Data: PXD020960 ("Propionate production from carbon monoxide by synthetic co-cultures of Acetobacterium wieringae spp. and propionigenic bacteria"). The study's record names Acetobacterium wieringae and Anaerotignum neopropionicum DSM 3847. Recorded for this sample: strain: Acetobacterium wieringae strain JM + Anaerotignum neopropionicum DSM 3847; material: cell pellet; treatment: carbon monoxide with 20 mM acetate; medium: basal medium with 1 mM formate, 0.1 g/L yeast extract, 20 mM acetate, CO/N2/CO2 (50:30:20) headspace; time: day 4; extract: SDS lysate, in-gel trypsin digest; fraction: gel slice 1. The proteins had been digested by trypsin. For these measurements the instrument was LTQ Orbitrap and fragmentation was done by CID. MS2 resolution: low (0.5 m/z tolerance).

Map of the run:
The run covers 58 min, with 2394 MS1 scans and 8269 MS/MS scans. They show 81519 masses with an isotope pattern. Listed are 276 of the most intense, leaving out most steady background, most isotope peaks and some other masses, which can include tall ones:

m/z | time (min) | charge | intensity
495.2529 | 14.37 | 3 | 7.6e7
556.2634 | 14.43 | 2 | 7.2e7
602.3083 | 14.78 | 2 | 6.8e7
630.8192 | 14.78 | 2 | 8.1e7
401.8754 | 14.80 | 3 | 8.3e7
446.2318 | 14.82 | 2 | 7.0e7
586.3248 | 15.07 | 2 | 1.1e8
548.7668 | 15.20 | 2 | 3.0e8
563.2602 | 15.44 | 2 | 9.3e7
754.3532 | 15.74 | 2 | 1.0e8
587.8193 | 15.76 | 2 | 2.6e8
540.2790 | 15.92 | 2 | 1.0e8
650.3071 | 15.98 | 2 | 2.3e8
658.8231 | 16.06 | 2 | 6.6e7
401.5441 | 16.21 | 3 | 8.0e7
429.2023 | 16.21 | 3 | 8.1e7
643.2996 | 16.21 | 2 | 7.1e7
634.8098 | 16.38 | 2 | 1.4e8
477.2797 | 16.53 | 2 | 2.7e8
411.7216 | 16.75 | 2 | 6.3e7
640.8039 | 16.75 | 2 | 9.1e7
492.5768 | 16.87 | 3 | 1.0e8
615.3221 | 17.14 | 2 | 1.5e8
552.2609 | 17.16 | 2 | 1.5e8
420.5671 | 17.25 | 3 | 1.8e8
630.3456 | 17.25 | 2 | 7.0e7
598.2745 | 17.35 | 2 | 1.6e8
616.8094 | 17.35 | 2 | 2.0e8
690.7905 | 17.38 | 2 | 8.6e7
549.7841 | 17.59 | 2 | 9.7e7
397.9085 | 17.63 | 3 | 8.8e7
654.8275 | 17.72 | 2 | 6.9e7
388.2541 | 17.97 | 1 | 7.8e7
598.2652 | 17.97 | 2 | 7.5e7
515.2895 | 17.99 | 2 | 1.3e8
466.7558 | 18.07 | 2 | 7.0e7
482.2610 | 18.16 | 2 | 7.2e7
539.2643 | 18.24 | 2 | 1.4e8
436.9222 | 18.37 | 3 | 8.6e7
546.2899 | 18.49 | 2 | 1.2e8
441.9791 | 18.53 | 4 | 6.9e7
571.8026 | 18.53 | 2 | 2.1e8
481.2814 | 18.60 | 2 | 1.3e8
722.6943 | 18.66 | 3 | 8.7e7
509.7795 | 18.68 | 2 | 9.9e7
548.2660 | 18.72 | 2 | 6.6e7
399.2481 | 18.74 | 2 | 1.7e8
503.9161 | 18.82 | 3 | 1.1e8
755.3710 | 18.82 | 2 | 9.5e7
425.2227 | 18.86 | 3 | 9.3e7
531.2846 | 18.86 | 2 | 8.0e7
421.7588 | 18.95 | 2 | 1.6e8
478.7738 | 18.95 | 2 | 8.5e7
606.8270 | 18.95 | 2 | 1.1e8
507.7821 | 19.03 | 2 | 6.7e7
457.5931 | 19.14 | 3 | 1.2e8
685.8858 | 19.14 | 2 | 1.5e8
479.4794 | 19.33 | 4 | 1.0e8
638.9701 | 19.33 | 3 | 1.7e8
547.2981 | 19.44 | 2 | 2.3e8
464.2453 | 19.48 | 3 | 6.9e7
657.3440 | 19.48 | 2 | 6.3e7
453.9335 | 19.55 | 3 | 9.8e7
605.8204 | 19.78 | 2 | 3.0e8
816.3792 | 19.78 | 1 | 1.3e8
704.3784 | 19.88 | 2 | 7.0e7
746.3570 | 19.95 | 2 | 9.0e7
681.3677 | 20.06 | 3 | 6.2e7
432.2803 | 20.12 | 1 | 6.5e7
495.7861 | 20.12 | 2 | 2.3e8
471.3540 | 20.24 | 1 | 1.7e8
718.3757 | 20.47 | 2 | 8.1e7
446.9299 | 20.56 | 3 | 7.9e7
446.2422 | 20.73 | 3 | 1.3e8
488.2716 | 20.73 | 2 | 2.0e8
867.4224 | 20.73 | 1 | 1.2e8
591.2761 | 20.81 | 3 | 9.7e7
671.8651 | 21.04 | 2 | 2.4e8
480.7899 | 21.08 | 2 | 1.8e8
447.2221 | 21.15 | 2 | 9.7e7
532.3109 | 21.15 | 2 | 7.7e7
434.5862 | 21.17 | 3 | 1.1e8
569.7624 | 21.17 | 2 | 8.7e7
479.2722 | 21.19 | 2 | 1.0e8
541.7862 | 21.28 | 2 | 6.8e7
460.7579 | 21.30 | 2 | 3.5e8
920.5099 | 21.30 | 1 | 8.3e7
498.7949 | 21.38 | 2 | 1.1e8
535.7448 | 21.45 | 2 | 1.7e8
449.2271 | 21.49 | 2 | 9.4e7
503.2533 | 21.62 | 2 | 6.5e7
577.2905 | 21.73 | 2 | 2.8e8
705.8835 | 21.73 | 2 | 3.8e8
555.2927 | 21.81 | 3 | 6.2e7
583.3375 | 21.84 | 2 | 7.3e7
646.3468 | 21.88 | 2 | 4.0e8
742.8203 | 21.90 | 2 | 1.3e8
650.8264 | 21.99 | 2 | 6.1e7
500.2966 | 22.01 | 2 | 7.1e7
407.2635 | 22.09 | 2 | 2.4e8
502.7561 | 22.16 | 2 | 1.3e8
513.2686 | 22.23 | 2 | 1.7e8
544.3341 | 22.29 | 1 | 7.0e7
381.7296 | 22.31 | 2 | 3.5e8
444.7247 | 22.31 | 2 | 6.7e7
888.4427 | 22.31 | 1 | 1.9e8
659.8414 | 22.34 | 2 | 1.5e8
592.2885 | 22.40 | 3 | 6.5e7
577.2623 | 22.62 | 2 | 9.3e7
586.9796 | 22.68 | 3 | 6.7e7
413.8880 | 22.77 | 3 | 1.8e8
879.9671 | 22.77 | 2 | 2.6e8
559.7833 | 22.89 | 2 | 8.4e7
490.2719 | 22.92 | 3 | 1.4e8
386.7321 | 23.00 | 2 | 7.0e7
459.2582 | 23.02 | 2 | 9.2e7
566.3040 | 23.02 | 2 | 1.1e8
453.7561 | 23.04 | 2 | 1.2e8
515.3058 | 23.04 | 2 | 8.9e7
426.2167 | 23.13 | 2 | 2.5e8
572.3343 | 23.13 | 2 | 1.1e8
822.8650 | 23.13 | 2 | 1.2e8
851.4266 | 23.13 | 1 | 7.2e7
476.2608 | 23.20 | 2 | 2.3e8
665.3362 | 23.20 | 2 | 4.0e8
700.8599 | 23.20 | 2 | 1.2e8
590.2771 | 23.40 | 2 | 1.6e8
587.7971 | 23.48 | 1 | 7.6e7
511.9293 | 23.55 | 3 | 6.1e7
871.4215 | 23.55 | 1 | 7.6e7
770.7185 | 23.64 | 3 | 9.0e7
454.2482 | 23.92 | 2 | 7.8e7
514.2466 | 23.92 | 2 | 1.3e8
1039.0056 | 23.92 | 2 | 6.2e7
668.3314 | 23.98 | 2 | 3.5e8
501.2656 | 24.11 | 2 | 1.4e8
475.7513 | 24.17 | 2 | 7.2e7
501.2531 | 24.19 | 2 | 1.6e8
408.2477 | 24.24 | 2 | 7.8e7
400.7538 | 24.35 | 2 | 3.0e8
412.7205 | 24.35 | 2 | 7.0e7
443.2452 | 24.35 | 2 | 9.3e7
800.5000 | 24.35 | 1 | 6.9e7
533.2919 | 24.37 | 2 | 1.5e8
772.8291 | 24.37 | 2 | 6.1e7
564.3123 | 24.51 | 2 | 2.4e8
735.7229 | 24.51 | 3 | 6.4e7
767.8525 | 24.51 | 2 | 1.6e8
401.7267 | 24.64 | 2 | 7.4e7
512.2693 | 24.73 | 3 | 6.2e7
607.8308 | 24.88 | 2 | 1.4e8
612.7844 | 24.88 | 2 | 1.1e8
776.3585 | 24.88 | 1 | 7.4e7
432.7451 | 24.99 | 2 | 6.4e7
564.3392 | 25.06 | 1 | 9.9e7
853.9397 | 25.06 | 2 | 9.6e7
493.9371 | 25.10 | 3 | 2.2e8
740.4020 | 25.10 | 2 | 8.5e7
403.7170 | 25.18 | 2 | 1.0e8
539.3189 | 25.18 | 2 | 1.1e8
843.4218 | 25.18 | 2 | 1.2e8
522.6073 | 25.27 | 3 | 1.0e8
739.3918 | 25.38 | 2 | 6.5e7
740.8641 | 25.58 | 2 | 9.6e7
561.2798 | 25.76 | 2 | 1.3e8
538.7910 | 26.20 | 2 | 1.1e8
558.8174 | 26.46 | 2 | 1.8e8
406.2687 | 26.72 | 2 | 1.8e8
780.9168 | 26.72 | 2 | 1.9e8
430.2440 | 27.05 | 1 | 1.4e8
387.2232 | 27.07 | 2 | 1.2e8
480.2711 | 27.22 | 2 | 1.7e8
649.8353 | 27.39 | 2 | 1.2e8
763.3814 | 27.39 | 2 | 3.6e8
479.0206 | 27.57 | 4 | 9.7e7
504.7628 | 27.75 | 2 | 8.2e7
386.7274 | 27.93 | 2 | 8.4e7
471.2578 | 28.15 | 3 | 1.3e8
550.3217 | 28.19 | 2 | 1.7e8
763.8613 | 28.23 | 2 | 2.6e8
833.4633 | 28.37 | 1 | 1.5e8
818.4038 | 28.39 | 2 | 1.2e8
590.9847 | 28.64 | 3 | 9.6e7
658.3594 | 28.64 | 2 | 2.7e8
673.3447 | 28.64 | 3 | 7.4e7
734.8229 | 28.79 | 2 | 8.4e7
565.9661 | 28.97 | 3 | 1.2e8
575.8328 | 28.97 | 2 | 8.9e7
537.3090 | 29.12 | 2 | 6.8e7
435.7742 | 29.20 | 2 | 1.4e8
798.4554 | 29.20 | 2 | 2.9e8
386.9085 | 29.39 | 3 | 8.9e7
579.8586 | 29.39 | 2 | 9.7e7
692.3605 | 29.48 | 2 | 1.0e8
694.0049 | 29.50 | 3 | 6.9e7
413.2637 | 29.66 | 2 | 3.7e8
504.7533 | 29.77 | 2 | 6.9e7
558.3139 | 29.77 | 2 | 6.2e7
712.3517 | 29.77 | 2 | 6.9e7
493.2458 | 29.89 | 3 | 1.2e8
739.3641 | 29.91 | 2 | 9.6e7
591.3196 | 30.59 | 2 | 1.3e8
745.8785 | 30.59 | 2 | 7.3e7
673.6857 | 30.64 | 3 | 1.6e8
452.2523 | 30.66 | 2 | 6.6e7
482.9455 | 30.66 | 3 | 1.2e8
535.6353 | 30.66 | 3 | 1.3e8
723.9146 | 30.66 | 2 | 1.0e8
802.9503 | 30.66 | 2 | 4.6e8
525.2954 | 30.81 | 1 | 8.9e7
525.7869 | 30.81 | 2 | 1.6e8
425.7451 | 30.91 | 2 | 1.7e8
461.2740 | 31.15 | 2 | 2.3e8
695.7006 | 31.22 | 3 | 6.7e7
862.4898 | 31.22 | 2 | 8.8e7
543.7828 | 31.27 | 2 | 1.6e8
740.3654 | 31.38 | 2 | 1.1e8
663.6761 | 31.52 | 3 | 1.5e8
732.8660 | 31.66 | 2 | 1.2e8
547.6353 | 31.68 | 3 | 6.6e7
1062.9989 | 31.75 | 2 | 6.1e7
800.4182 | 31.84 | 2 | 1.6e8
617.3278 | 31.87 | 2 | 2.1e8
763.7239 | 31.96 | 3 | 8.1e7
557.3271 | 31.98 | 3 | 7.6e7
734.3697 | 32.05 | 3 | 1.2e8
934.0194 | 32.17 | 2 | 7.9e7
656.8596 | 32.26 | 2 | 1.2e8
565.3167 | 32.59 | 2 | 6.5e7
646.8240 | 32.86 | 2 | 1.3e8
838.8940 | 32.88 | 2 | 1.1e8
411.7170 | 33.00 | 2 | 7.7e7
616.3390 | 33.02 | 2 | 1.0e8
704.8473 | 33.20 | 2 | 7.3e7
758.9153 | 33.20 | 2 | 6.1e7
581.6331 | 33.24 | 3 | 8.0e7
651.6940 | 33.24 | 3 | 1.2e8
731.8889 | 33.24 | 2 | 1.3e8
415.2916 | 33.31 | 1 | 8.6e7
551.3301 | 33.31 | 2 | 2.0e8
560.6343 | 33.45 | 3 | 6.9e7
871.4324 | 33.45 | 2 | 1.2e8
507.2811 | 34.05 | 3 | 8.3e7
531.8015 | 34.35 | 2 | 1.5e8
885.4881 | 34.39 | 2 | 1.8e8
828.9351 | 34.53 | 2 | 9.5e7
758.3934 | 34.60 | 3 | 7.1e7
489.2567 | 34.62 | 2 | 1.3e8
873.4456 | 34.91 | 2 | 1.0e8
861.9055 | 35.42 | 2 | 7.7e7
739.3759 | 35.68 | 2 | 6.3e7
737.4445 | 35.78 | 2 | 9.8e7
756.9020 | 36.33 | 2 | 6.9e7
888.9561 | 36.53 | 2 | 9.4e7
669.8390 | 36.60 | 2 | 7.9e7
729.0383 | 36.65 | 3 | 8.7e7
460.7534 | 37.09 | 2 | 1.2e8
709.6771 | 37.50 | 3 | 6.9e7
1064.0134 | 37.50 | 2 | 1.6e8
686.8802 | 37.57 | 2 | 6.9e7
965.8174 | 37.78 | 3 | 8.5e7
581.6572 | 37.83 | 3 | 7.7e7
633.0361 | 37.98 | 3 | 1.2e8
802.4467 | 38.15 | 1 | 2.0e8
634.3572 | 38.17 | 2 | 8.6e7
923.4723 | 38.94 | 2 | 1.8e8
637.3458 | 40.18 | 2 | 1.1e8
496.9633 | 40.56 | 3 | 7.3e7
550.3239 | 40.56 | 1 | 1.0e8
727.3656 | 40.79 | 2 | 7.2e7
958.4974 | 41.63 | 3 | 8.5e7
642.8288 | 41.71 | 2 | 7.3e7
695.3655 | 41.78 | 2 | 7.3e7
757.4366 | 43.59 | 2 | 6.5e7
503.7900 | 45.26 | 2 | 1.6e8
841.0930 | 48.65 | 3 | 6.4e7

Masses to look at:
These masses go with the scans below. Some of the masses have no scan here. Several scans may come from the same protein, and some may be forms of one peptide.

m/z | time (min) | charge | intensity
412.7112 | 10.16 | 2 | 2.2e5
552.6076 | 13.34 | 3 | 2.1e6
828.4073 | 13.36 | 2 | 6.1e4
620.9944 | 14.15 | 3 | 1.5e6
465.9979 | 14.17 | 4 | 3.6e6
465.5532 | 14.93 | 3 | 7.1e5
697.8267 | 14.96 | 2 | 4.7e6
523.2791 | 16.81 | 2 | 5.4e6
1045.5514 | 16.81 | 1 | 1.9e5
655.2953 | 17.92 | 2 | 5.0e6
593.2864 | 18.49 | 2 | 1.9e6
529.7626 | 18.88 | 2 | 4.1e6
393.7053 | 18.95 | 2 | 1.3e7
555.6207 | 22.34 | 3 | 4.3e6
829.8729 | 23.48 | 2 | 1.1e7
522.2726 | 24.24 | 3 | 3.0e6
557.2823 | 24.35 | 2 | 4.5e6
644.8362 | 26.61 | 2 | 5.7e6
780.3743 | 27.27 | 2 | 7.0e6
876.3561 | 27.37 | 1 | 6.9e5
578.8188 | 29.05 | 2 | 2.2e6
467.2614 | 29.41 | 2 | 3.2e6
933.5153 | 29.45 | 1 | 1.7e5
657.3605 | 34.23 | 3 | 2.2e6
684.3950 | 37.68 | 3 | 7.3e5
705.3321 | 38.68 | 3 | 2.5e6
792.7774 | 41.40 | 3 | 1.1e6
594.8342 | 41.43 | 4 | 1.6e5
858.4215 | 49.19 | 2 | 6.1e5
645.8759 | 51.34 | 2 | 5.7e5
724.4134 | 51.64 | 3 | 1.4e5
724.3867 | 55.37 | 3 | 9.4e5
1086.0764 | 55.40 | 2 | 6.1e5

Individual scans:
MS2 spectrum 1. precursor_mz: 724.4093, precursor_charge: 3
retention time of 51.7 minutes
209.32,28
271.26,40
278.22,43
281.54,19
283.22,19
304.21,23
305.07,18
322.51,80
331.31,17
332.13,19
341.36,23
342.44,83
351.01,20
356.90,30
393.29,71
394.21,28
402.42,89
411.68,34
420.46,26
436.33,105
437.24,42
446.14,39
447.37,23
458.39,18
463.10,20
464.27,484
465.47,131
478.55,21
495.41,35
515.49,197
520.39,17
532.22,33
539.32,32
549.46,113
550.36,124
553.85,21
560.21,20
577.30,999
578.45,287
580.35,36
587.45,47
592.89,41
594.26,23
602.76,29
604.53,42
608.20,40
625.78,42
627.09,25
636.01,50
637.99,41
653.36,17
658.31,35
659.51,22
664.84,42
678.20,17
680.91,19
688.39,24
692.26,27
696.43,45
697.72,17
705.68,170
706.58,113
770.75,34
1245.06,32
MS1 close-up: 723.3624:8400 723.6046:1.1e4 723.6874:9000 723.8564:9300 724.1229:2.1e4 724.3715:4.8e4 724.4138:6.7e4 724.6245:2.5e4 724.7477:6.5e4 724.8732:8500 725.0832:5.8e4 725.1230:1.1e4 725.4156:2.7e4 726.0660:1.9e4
Peak annotations: no assignments
Hits: not identified

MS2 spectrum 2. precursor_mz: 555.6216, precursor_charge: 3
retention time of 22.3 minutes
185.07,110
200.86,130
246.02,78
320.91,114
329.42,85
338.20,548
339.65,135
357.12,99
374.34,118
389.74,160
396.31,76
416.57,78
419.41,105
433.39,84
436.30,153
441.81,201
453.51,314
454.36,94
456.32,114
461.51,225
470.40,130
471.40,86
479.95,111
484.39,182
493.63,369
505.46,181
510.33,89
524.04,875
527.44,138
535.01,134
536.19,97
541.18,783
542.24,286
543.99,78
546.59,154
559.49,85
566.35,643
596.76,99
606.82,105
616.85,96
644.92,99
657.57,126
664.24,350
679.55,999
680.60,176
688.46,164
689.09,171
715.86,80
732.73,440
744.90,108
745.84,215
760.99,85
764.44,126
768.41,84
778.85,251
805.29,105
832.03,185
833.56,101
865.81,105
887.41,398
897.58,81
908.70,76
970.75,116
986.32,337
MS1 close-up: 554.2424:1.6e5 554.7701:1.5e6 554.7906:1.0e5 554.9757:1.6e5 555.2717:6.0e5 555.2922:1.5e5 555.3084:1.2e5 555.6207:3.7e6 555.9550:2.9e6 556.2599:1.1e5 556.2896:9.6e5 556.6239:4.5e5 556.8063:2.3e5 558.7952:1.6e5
Peak annotations: y_2 338.20, y_7 897.58, b_5 541.18, b_8 768.41, b_13²⁺ 664.24, b_14²⁺ 745.84, b_5 iso1 542.24
Hits:
1) GEIQLVGATTLDEYR [weak, 40%]

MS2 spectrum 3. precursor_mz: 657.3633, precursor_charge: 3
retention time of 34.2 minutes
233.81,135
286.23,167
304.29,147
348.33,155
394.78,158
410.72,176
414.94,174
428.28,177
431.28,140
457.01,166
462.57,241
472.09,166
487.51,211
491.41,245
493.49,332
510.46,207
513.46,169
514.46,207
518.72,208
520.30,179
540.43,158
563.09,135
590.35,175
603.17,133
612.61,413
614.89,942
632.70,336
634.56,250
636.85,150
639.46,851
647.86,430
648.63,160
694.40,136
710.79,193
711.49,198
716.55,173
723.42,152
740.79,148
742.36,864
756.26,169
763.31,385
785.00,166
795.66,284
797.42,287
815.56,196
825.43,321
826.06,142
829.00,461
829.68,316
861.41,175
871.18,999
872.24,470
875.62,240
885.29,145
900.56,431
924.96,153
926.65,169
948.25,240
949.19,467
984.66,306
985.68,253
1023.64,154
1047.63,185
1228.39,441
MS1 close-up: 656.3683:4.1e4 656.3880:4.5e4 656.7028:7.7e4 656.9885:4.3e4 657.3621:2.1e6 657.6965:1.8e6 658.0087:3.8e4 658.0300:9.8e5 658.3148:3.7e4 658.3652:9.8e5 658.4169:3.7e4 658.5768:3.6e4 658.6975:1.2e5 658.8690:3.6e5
Peak annotations: no assignments
Hits: unassigned

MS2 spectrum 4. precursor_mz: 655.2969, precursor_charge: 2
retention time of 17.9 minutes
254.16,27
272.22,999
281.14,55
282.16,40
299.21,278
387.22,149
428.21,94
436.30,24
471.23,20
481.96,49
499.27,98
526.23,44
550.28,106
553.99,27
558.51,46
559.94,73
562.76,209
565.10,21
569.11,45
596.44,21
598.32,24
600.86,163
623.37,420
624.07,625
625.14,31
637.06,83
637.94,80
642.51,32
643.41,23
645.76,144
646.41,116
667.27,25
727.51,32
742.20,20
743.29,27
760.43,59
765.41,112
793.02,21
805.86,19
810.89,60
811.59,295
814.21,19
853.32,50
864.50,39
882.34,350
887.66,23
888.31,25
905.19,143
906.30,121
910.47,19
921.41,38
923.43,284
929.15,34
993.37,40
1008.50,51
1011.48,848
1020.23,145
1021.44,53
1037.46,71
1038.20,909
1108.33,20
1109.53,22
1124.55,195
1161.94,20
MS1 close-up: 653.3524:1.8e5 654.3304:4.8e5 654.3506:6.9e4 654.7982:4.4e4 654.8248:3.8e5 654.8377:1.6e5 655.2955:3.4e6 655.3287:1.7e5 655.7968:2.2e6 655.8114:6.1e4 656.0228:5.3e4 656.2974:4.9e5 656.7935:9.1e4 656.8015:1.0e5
Peak annotations: y_2 272.22, y_3 387.22, y_4 550.28, y_7 882.34, y_8 1011.48, y_9 1124.55, y_9²⁺ 562.76, y_10²⁺ 598.32, b_3 299.21, b_4 428.21, b_5 499.27, b_7 760.43, b_8 923.43, y_2-H2O 254.16, y_8-H2O 993.37, b_3-H2O 281.14, b_7-NH3 743.29, parent-H2O²⁺ 646.41
Hits:
1) NAIEAC[Carbamidomethyl]TYDPR [very strong, 99%]

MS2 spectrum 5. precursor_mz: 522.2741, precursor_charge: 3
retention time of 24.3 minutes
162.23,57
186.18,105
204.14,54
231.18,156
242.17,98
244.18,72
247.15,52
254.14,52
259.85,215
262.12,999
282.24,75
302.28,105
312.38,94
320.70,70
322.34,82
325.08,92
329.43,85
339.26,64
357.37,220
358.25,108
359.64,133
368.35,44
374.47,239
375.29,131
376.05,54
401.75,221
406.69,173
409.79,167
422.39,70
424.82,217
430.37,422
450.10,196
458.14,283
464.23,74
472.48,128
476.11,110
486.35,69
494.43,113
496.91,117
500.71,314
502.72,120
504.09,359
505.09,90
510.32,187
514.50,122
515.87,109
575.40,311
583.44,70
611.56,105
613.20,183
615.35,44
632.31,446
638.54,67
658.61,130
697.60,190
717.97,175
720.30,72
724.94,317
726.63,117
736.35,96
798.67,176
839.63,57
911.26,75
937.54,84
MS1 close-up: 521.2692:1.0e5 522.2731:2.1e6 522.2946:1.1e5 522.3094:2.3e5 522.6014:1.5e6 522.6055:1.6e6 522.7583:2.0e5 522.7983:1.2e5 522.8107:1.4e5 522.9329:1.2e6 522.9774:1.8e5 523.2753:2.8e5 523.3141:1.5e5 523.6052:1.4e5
Peak annotations: no assignments
Hits: unknown

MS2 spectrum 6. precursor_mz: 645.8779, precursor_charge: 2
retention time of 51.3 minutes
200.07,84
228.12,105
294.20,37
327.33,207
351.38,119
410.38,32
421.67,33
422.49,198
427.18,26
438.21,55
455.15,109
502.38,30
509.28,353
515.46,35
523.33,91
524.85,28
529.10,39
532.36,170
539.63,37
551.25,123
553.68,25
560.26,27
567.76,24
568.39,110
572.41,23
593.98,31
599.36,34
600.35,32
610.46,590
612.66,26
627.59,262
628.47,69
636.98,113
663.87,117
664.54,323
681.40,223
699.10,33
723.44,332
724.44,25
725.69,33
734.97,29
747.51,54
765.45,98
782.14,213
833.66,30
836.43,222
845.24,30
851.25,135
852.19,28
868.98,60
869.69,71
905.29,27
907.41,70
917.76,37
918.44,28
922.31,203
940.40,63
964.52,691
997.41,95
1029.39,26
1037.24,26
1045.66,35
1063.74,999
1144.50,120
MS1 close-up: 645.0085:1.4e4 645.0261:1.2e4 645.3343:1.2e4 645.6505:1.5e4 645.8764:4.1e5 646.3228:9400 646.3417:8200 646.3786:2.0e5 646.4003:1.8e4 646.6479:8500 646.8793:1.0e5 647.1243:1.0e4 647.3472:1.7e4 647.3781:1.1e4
Peak annotations: y_2 294.20, y_3 351.38, y_4 422.49, y_5 509.28, y_6 610.46, y_7 723.44, y_8 836.43, y_9 907.41, y_10 964.52, y_11 1063.74, y_11²⁺ 532.36, b_2 228.12, b_3 327.33, b_5 455.15, b_6 568.39, b_7 681.40, b_9 869.69, b_10 940.40, b_11 997.41, b_12 1144.50, y_11-H2O 1045.66, y_11-H2O²⁺ 523.33, b_5-NH3 438.21, b_6-NH3 551.25, b_8-NH3 765.45, a_2 200.07, a_5 427.18, parent-H2O²⁺ 636.98, y_7 iso1 724.44
Hits:
1) NIVGALLTSAGFK [very strong, 99%]

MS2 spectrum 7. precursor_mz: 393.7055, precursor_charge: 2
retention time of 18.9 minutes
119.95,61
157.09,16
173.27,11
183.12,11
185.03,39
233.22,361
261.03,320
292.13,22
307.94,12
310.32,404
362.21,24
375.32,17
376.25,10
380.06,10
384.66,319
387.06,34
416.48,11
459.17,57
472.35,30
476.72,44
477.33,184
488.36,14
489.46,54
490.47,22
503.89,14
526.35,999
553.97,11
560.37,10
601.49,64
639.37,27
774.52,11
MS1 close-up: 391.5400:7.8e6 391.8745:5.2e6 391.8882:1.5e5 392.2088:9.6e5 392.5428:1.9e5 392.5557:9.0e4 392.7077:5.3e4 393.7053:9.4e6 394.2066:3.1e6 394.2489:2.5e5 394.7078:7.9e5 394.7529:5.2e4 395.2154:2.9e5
Peak annotations: no assignments
Hits: unidentified

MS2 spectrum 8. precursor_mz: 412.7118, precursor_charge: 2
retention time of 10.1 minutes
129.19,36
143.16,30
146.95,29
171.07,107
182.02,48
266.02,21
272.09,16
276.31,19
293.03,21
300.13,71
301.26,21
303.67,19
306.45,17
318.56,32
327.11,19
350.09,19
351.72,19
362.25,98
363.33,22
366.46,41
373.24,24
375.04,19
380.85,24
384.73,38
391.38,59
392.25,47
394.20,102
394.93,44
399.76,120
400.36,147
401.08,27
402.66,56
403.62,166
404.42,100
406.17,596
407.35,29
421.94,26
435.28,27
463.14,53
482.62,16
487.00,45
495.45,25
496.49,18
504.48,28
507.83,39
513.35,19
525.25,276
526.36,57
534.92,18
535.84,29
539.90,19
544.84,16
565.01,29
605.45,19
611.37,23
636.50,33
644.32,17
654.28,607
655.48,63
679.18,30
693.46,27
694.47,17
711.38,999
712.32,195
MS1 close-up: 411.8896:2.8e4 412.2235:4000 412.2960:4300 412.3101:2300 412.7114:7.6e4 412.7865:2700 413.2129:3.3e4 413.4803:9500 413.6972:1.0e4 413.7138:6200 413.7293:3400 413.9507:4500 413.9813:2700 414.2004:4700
Peak annotations: y_3 362.25, y_4 525.25, y_5 654.28, y_6 711.38, b_2 171.07, b_3 300.13, b_4 463.14, a_2 143.16, parent-H2O²⁺ 403.62, y_3 iso1 363.33, y_4 iso1 526.36, y_5 iso1 655.48, y_6 iso1 712.32
Hits:
1) IGEYSQK [very strong, 98%]

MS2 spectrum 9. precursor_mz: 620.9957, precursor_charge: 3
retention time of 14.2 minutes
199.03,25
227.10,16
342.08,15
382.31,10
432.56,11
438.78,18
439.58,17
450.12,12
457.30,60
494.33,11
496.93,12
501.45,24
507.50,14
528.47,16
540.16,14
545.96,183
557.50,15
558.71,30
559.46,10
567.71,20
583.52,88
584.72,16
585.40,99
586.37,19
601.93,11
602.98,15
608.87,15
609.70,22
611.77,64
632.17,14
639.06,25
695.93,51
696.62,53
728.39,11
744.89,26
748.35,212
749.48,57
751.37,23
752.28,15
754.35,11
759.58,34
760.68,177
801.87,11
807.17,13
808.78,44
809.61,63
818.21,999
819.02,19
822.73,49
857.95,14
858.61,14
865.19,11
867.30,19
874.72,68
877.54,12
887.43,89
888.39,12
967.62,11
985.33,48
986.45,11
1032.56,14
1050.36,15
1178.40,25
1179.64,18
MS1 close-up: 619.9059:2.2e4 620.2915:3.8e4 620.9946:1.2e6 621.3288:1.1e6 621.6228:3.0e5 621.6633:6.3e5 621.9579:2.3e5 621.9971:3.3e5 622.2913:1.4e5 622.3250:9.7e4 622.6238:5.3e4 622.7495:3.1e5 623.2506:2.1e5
Peak annotations: y_5 457.30, y_7 585.40, y_8 748.35, y_13²⁺ 695.93, y_14²⁺ 760.68, y_15²⁺ 818.21, y_15³⁺ 545.96, y_16²⁺ 874.72, y_16³⁺ 583.52, b_8 985.33, b_10²⁺ 639.06, b_15²⁺ 822.73, a_2 199.03, y_7 iso1 586.37, y_8 iso1 749.48, b_8 iso1 986.45
Hits:
1) LIDEKEQEKYGAPAAAK [very strong, 99%]

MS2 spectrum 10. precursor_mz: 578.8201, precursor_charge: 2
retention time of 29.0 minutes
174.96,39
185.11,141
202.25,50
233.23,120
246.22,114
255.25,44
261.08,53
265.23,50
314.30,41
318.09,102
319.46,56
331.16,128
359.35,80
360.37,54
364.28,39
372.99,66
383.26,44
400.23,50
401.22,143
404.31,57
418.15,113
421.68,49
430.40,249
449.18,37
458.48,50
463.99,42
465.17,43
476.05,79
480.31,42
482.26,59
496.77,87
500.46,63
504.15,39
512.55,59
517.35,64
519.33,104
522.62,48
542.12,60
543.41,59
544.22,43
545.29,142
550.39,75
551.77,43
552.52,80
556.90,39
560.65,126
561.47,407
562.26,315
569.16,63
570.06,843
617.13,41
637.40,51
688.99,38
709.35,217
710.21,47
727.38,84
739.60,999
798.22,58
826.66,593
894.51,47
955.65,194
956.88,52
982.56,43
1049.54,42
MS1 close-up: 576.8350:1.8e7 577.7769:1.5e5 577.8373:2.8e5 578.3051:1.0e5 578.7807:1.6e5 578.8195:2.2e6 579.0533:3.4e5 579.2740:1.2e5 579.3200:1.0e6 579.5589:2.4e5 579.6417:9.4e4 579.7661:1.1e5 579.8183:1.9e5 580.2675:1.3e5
Peak annotations: y_2 246.22, y_3 359.35, y_4 430.40, y_5²⁺ 265.23, y_7 739.60, y_8 826.66, y_9 955.65, b_2 202.25, b_3 331.16, b_4 418.15, b_7 727.38, b_10 982.56, b_2-NH3 185.11, b_3-NH3 314.30, b_4-H2O 400.23, b_4-NH3 401.22, b_7-H2O 709.35, b_9-NH3 894.51, parent-H2O²⁺ 570.06, b_7-H2O iso1 710.21
Hits:
1) SNESPLVALAR [very strong, 99%]

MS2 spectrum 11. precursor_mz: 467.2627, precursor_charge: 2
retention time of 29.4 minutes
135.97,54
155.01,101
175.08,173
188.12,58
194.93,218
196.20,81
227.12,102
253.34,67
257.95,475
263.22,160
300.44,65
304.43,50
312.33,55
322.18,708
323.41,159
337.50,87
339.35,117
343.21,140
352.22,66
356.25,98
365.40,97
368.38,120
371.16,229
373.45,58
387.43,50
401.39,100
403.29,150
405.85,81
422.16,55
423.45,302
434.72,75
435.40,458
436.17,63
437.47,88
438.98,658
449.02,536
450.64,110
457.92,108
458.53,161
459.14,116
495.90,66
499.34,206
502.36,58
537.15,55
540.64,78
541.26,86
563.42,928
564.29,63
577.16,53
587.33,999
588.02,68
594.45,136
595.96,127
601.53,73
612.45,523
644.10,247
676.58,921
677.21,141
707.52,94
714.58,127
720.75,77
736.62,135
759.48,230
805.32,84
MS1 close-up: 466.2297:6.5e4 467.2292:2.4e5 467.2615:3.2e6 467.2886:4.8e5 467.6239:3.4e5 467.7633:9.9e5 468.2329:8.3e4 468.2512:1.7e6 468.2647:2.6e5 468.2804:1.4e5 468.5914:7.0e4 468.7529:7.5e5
Peak annotations: y_1 175.08, y_2 322.18, y_3 435.40, y_4 563.42, y_5 676.58, y_6²⁺ 403.29, b_3 257.95, b_4 371.16, b_5 499.34, b_6 612.45, b_7 759.48, b_6-H2O 594.45, parent-H2O²⁺ 458.53, y_4 iso1 564.29
Hits:
1) AGEIQLFR [very strong, 99%]

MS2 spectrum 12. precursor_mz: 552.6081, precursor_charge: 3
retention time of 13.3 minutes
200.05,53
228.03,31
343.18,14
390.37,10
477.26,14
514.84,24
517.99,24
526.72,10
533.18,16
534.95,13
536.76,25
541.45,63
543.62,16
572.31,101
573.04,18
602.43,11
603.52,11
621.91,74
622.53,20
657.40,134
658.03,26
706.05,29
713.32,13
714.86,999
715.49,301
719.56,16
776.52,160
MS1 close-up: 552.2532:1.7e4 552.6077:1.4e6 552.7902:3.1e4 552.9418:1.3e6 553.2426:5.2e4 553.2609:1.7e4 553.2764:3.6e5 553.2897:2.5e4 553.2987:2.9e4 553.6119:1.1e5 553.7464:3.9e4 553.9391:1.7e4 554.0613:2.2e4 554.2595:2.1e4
Peak annotations: y_9²⁺ 536.76, y_10²⁺ 572.31, y_11²⁺ 621.91, y_12²⁺ 657.40, y_13²⁺ 714.86, y_14³⁺ 514.84, b_2 228.03, y_13-H2O²⁺ 706.05, a_2 200.05
Hits:
1) NIDAVASHASETERR [strong, 90%]

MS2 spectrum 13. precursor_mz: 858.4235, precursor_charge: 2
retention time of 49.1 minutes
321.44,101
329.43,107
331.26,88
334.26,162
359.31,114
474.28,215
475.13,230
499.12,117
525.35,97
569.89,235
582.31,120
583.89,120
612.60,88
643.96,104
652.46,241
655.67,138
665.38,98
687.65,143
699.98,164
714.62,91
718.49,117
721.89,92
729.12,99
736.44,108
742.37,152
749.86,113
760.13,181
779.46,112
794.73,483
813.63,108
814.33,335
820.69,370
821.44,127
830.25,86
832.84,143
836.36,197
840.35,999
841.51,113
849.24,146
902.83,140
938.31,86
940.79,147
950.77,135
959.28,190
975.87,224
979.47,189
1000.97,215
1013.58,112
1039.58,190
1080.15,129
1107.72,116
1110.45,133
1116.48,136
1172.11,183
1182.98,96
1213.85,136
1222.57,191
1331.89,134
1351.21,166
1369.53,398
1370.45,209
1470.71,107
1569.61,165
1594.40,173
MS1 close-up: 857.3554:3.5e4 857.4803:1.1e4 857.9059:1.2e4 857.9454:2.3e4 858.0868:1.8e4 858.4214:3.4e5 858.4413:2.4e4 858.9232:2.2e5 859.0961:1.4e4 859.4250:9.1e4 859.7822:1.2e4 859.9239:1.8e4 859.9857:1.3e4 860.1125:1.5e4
Peak annotations: y_7 779.46, y_9 979.47, y_11 1222.57, y_13 1470.71, b_14 1569.61, b_12 or y_12 1369.53
Hits:
1) NMTFDQLSDFIGLSK [strong, 90%]

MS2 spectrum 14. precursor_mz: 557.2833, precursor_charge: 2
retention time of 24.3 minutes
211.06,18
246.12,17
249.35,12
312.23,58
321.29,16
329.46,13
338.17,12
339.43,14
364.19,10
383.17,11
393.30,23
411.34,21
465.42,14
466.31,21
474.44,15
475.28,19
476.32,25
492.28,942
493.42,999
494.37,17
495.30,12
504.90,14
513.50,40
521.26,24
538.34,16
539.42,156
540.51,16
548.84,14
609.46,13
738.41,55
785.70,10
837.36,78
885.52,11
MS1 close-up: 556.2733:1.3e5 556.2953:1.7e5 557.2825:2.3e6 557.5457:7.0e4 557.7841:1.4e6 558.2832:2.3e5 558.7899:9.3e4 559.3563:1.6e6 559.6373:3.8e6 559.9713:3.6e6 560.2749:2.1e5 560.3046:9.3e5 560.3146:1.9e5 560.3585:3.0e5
Peak annotations: y_3 393.30, y_6 738.41, y_7 837.36
Hits:
1) IYVESEFAR [strong, 95%]

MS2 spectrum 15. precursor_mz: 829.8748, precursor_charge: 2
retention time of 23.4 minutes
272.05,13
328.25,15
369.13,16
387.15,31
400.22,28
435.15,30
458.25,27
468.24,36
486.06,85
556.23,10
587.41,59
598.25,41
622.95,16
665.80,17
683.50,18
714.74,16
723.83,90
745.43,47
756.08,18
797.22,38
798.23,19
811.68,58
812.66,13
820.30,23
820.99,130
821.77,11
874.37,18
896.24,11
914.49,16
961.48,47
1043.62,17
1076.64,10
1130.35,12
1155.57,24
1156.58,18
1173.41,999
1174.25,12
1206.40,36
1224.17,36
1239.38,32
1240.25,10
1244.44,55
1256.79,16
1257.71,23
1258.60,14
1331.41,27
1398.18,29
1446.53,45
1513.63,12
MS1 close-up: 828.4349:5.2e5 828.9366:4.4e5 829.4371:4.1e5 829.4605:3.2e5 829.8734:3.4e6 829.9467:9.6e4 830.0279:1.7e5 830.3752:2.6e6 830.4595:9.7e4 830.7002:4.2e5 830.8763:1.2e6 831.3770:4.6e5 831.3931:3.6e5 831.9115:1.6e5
Peak annotations: no assignments
Hits: unassigned

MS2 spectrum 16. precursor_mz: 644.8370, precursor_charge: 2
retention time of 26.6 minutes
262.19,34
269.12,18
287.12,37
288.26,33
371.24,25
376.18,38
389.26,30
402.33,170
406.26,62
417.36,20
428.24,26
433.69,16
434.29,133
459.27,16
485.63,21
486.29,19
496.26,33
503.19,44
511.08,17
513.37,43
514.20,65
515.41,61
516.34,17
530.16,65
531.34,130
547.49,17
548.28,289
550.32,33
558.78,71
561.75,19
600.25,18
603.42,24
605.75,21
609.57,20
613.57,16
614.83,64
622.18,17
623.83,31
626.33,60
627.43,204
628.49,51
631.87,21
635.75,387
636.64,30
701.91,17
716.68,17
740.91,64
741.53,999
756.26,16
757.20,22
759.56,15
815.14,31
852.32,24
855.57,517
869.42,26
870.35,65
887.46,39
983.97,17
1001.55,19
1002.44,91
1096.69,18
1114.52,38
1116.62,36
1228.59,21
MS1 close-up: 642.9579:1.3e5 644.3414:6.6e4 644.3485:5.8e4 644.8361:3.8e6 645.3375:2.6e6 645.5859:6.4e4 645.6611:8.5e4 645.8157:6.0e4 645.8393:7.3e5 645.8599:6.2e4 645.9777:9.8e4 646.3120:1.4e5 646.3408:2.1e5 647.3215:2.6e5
Peak annotations: y_2 288.26, y_3 402.33, y_4 515.41, y_6 741.53, y_6²⁺ 371.24, y_7 855.57, y_8 1002.44, y_9 1116.62, y_10²⁺ 609.57, b_3 287.12, b_4 434.29, b_5 548.28, b_8 887.46, b_9 1001.55, b_10 1114.52, y_5-H2O 626.33, b_4-NH3 417.36, b_5-NH3 531.34, b_8-H2O 869.42, a_4 406.26, y_5-NH3 or b_6-H2O 627.43, parent-H2O²⁺ 635.75, y_4 iso1 516.34
Hits:
1) ATNFNPEINIR [very strong, 99%]

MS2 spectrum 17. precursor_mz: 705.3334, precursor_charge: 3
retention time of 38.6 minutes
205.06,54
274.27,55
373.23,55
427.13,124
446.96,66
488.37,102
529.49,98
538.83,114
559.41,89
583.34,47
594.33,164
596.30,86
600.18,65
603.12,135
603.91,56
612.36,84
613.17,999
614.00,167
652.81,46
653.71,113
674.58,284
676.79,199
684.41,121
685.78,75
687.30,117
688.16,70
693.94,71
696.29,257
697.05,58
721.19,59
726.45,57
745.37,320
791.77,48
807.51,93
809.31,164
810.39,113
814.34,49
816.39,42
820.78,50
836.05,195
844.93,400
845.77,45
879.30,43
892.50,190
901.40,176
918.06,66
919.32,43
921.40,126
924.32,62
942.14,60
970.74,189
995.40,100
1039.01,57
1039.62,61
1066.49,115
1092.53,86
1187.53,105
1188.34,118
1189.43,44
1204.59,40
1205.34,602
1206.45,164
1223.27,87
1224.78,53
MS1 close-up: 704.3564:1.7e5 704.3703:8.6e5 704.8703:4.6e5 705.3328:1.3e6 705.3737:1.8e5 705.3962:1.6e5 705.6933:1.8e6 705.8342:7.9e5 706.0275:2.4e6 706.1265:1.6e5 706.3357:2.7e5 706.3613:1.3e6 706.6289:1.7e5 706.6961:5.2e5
Peak annotations: y_2 274.27, y_6 687.30, y_8 921.40, y_10²⁺ 583.34, y_12²⁺ 676.79, b_2 205.06, b_15²⁺ 836.05, b_16²⁺ 892.50, b_18²⁺ 970.74, y_4-NH3 427.13, b_7-H2O 745.37
Hits:
1) FGLGWDSVSDEAYENLGVR [moderate, 75%]

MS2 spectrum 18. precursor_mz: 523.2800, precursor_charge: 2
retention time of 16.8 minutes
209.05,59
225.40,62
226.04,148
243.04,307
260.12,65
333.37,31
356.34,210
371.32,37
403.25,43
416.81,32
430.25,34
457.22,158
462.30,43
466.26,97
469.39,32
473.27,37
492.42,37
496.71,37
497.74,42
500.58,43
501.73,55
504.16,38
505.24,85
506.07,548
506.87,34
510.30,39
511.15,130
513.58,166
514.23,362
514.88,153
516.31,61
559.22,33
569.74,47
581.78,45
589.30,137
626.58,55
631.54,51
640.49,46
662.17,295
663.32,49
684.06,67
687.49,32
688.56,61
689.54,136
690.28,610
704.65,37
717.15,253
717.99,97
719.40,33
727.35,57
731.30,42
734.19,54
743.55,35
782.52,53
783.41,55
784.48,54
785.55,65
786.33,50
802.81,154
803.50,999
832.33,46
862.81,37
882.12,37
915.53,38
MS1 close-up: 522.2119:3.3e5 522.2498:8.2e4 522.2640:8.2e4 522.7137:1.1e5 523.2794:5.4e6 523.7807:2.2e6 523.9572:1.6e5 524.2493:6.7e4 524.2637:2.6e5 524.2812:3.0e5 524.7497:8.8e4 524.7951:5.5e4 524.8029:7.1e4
Peak annotations: y_2 260.12, y_5 589.30, y_6 690.28, y_7 803.50, y_8²⁺ 466.26, b_2 243.04, b_3 356.34, b_4 457.22, b_2-NH3 226.04, b_5-H2O 510.30, b_5-NH3 511.15, parent-H2O²⁺ 514.23
Hits:
1) NQLTAEEIK [very strong, 99%]

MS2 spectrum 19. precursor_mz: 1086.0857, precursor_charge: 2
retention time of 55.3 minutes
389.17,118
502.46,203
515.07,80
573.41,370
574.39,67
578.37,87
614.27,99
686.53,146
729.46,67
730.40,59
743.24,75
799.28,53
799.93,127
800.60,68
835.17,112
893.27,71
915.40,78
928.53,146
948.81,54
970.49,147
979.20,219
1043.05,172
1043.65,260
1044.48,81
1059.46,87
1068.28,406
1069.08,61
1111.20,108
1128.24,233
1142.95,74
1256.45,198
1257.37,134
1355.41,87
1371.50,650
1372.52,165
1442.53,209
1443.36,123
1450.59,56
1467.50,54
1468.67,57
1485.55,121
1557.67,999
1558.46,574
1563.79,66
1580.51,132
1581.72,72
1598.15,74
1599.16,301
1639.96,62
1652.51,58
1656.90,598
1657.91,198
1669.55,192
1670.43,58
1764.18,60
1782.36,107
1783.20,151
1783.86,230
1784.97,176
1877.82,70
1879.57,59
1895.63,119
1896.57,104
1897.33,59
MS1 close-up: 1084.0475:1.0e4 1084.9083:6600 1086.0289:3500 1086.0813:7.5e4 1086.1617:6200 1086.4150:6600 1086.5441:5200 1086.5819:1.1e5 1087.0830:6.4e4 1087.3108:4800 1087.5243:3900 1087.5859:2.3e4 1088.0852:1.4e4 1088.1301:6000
Peak annotations: y_3 389.17, y_4 502.46, y_5 573.41, y_6 686.53, y_7 799.28, y_8 928.53, y_9 1043.65, y_11 1256.45, y_12 1371.50, y_13 1442.53, y_14 1557.67, y_15 1656.90, y_16²⁺ 893.27, y_18²⁺ 979.20, b_5 515.07, b_6 614.27, b_7 729.46, b_8 800.60, b_9 915.40, b_14 1485.55, y_15-NH3 1639.96, b_14-H2O 1467.50, b_14-NH3 1468.67, b_18-H2O 1877.82, y_5 iso1 574.39, y_9 iso1 1044.48, y_11 iso1 1257.37, y_13 iso1 1443.36, y_15 iso1 1657.91
Hits:
1) ITTAQVDADNVDELIALIEK [strong, 90%]

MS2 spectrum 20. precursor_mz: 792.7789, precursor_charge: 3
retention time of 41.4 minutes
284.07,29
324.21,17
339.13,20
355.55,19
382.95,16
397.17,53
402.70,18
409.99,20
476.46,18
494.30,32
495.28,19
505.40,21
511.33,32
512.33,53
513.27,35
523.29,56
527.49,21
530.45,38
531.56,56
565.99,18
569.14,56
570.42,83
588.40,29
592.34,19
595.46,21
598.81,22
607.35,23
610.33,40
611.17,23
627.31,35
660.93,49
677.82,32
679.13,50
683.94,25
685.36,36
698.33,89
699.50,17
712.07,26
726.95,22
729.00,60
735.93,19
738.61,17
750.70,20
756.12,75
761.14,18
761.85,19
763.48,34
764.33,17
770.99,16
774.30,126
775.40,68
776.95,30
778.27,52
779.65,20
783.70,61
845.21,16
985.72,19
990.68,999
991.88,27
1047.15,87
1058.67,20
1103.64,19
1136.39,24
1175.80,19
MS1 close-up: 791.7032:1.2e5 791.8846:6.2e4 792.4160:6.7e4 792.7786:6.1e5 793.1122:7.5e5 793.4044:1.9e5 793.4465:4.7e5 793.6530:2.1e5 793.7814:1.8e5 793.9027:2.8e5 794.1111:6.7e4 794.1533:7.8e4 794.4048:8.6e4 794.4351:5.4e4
Peak annotations: y_12²⁺ 685.36, y_14²⁺ 763.48, y_18²⁺ 990.68, y_19²⁺ 1047.15, y_19³⁺ 698.33, b_3 284.07, b_4 397.17, b_5 494.30
Hits:
1) GLLLPDLEGVNTPEEQIAIAKR [strong, 90%]

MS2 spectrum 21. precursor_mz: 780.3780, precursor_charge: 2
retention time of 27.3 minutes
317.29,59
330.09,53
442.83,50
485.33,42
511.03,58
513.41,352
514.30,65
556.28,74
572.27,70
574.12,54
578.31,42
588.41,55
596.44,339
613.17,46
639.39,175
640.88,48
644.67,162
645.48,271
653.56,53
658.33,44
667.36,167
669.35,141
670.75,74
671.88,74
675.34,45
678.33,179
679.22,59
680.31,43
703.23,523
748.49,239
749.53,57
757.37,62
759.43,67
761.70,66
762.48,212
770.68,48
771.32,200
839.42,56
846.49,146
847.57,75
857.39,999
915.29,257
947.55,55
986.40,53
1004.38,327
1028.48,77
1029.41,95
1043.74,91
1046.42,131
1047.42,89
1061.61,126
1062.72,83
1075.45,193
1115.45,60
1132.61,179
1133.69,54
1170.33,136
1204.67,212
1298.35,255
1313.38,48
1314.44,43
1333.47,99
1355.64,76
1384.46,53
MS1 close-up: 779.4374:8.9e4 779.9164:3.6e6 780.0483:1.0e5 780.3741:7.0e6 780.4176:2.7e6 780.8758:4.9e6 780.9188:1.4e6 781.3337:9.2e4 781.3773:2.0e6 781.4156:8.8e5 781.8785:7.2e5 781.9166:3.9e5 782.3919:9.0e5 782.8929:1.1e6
Peak annotations: no assignments
Hits: unassigned

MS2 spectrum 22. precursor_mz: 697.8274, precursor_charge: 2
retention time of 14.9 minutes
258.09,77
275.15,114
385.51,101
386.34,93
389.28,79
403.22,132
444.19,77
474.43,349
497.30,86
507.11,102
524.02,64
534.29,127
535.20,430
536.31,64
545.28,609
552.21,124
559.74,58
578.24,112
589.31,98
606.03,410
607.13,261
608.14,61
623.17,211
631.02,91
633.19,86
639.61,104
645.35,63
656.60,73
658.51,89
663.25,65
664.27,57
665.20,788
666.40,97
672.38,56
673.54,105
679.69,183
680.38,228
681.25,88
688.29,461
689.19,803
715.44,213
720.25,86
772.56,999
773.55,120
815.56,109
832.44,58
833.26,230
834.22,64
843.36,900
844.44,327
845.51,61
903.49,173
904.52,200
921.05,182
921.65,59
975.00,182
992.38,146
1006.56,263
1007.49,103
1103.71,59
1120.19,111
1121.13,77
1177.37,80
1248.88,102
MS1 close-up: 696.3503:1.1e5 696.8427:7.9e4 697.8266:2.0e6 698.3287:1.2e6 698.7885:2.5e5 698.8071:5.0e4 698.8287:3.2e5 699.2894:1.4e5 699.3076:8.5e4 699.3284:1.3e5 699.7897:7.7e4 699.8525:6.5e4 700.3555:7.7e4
Peak annotations: y_3 403.22, y_4 474.43, y_5 545.28, y_6 658.51, y_7 715.44, y_8 772.56, y_9 843.36, y_10 1006.56, y_12 1177.37, y_12²⁺ 589.31, b_4 389.28, b_5 552.21, b_6 623.17, b_7 680.38, b_11 992.38, b_5-H2O 534.29, b_5-NH3 535.20, b_7-NH3 663.25, b_8-NH3 720.25, b_9-H2O 832.44, b_9-NH3 833.26, b_10-H2O 903.49, a_5 524.02, y_2 or b_3 275.15, parent-H2O²⁺ 689.19, b_5-NH3 iso1 536.31, b_7 iso1 681.25, y_8 iso1 773.55, b_9-NH3 iso1 834.22, y_9 iso1 844.44, y_10 iso1 1007.49
Hits:
1) C[Carbamidomethyl]GGNYAGGLAAQQK [very strong, 99%]

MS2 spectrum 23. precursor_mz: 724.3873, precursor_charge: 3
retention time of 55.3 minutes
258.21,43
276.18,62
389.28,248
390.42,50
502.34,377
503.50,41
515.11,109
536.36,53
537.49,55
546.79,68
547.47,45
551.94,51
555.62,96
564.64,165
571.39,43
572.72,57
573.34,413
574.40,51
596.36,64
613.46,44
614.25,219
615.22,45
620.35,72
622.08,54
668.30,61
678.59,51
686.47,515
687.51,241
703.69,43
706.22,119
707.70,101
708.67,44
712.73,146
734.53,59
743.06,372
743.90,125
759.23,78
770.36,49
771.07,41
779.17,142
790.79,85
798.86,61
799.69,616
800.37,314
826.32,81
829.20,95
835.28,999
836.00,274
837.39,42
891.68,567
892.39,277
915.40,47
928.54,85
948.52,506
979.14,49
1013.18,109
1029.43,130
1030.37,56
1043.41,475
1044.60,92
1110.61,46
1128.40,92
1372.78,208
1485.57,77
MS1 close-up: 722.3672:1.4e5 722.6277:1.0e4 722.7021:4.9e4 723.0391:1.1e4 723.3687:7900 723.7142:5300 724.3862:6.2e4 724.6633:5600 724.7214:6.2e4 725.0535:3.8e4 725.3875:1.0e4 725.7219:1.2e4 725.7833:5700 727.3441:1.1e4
Same neutral mass as scan 19, at another charge and at about the same time. The peaks in common include that scan's b_8, b_9, b_14, y_3, y_4, y_5, y_9 and y_18²⁺.
Peak annotations: y_2 276.18, y_3 389.28, y_4 502.34, y_5 573.34, y_9 1043.41, y_14²⁺ 779.17, y_15²⁺ 829.20, y_18²⁺ 979.14, b_6 614.25, b_8 800.37, b_9 915.40, b_11 1128.40, b_11²⁺ 564.64, b_13 1372.78, b_14 1485.57, b_14²⁺ 743.06, b_16²⁺ 835.28, b_17²⁺ 891.68, b_18²⁺ 948.52, b_19²⁺ 1013.18, y_14-H2O²⁺ 770.36, b_6-H2O 596.36, b_11-H2O 1110.61, b_12-H2O²⁺ 613.46, b_14-H2O²⁺ 734.53, b_15-H2O²⁺ 790.79, b_16-H2O²⁺ 826.32, b_5 or b_10²⁺ 515.11, y_6 or y_12²⁺ 686.47, y_7 or b_15²⁺ 799.69, y_8 or y_17²⁺ 928.54, b_10 or y_19²⁺ 1029.43, y_3 iso1 390.42, y_4 iso1 503.50, y_5 iso1 574.40, b_6 iso1 615.22, y_9 iso1 1044.60
Hits:
1) ITTAQVDADNVDELIALIEK [very strong, 99%]

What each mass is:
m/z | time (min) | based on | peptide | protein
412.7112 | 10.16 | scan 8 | IGEYSQK | ilvK
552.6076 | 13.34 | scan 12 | NIDAVASHASETERR | rnr
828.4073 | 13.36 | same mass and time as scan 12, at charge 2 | NIDAVASHASETERR | rnr
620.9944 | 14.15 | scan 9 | LIDEKEQEKYGAPAAAK | Fructose-specific PTS transporter subunit EIIC (A0ABY6HIB0)
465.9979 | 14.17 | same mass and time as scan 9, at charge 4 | LIDEKEQEKYGAPAAAK | Fructose-specific PTS transporter subunit EIIC (A0ABY6HIB0)
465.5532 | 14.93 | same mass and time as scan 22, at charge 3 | C[Carbamidomethyl]GGNYAGGLAAQQK | ilvK
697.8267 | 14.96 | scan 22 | C[Carbamidomethyl]GGNYAGGLAAQQK | ilvK
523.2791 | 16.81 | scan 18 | NQLTAEEIK | Fructose-specific PTS transporter subunit EIIC (A0ABY6HIB0)
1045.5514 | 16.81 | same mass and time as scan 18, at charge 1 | NQLTAEEIK | Fructose-specific PTS transporter subunit EIIC (A0ABY6HIB0)
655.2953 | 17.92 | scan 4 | NAIEAC[Carbamidomethyl]TYDPR | amrA
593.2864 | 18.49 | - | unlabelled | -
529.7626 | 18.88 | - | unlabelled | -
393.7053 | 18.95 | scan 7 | unlabelled | -
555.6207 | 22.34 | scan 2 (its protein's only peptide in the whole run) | GEIQLVGATTLDEYR (only a guess) | clpC, if the peptide is right (rests on one peptide)
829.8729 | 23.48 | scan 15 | unlabelled | -
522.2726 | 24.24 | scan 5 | unlabelled | -
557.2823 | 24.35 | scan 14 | IYVESEFAR | ilvK
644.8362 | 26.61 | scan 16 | ATNFNPEINIR | Carboxynorspermidine synthase (A0A1F2PI93)
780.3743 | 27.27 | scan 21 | unlabelled | -
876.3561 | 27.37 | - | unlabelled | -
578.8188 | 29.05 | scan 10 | SNESPLVALAR | amrA
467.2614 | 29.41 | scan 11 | AGEIQLFR | ilvK
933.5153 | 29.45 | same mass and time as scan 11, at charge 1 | AGEIQLFR | ilvK
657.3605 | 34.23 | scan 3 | unlabelled | -
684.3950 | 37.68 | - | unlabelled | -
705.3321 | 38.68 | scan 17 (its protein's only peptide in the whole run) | FGLGWDSVSDEAYENLGVR (uncertain) | Beta-lactamase family protein (A0A5D0WW45), if the peptide is right (rests on one peptide)
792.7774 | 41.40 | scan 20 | GLLLPDLEGVNTPEEQIAIAKR | amrA
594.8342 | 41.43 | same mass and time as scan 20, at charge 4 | GLLLPDLEGVNTPEEQIAIAKR | amrA
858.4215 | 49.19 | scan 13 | NMTFDQLSDFIGLSK | rnr
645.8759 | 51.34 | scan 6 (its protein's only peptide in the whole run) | NIVGALLTSAGFK | Dimethylamine corrinoid protein 3 (A0A5D0WJM9) (rests on one peptide)
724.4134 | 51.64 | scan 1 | unlabelled | -
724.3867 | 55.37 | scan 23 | ITTAQVDADNVDELIALIEK | Carboxynorspermidine synthase (A0A1F2PI93)
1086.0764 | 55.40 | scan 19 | ITTAQVDADNVDELIALIEK | Carboxynorspermidine synthase (A0A1F2PI93)

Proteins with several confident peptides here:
- Scans 4, 10 and 20: 3 peptides of AmmeMemoRadiSam system protein A (amrA, A0A5D0WJ05). These scans cover residues 297-307, 377-387 and 434-455 of its 477 residues.
- Scans 8, 11, 14 and 22: 4 peptides of Branched-chain-amino-acid aminotransferase (ilvK, A0A1F2PJQ0). These scans cover residues 78-85, 176-184, 195-208 and 324-330 of its 353 residues.
- Scans 9 and 18: 2 peptides of Fructose-specific PTS transporter subunit EIIC (LNN31_01690, A0ABY6HIB0). These scans cover residues 145-161 and 214-222 of its 636 residues.
- Scans 12 and 13: 2 peptides of Ribonuclease R (rnr, A0ABY6HIG4). These scans cover residues 21-35 and 593-607 of its 710 residues.
- Scans 16, 19 and 23: 2 peptides of Carboxynorspermidine synthase (ACWI_16260, A0A1F2PI93). These scans cover residues 54-73 and 179-189 of its 399 residues.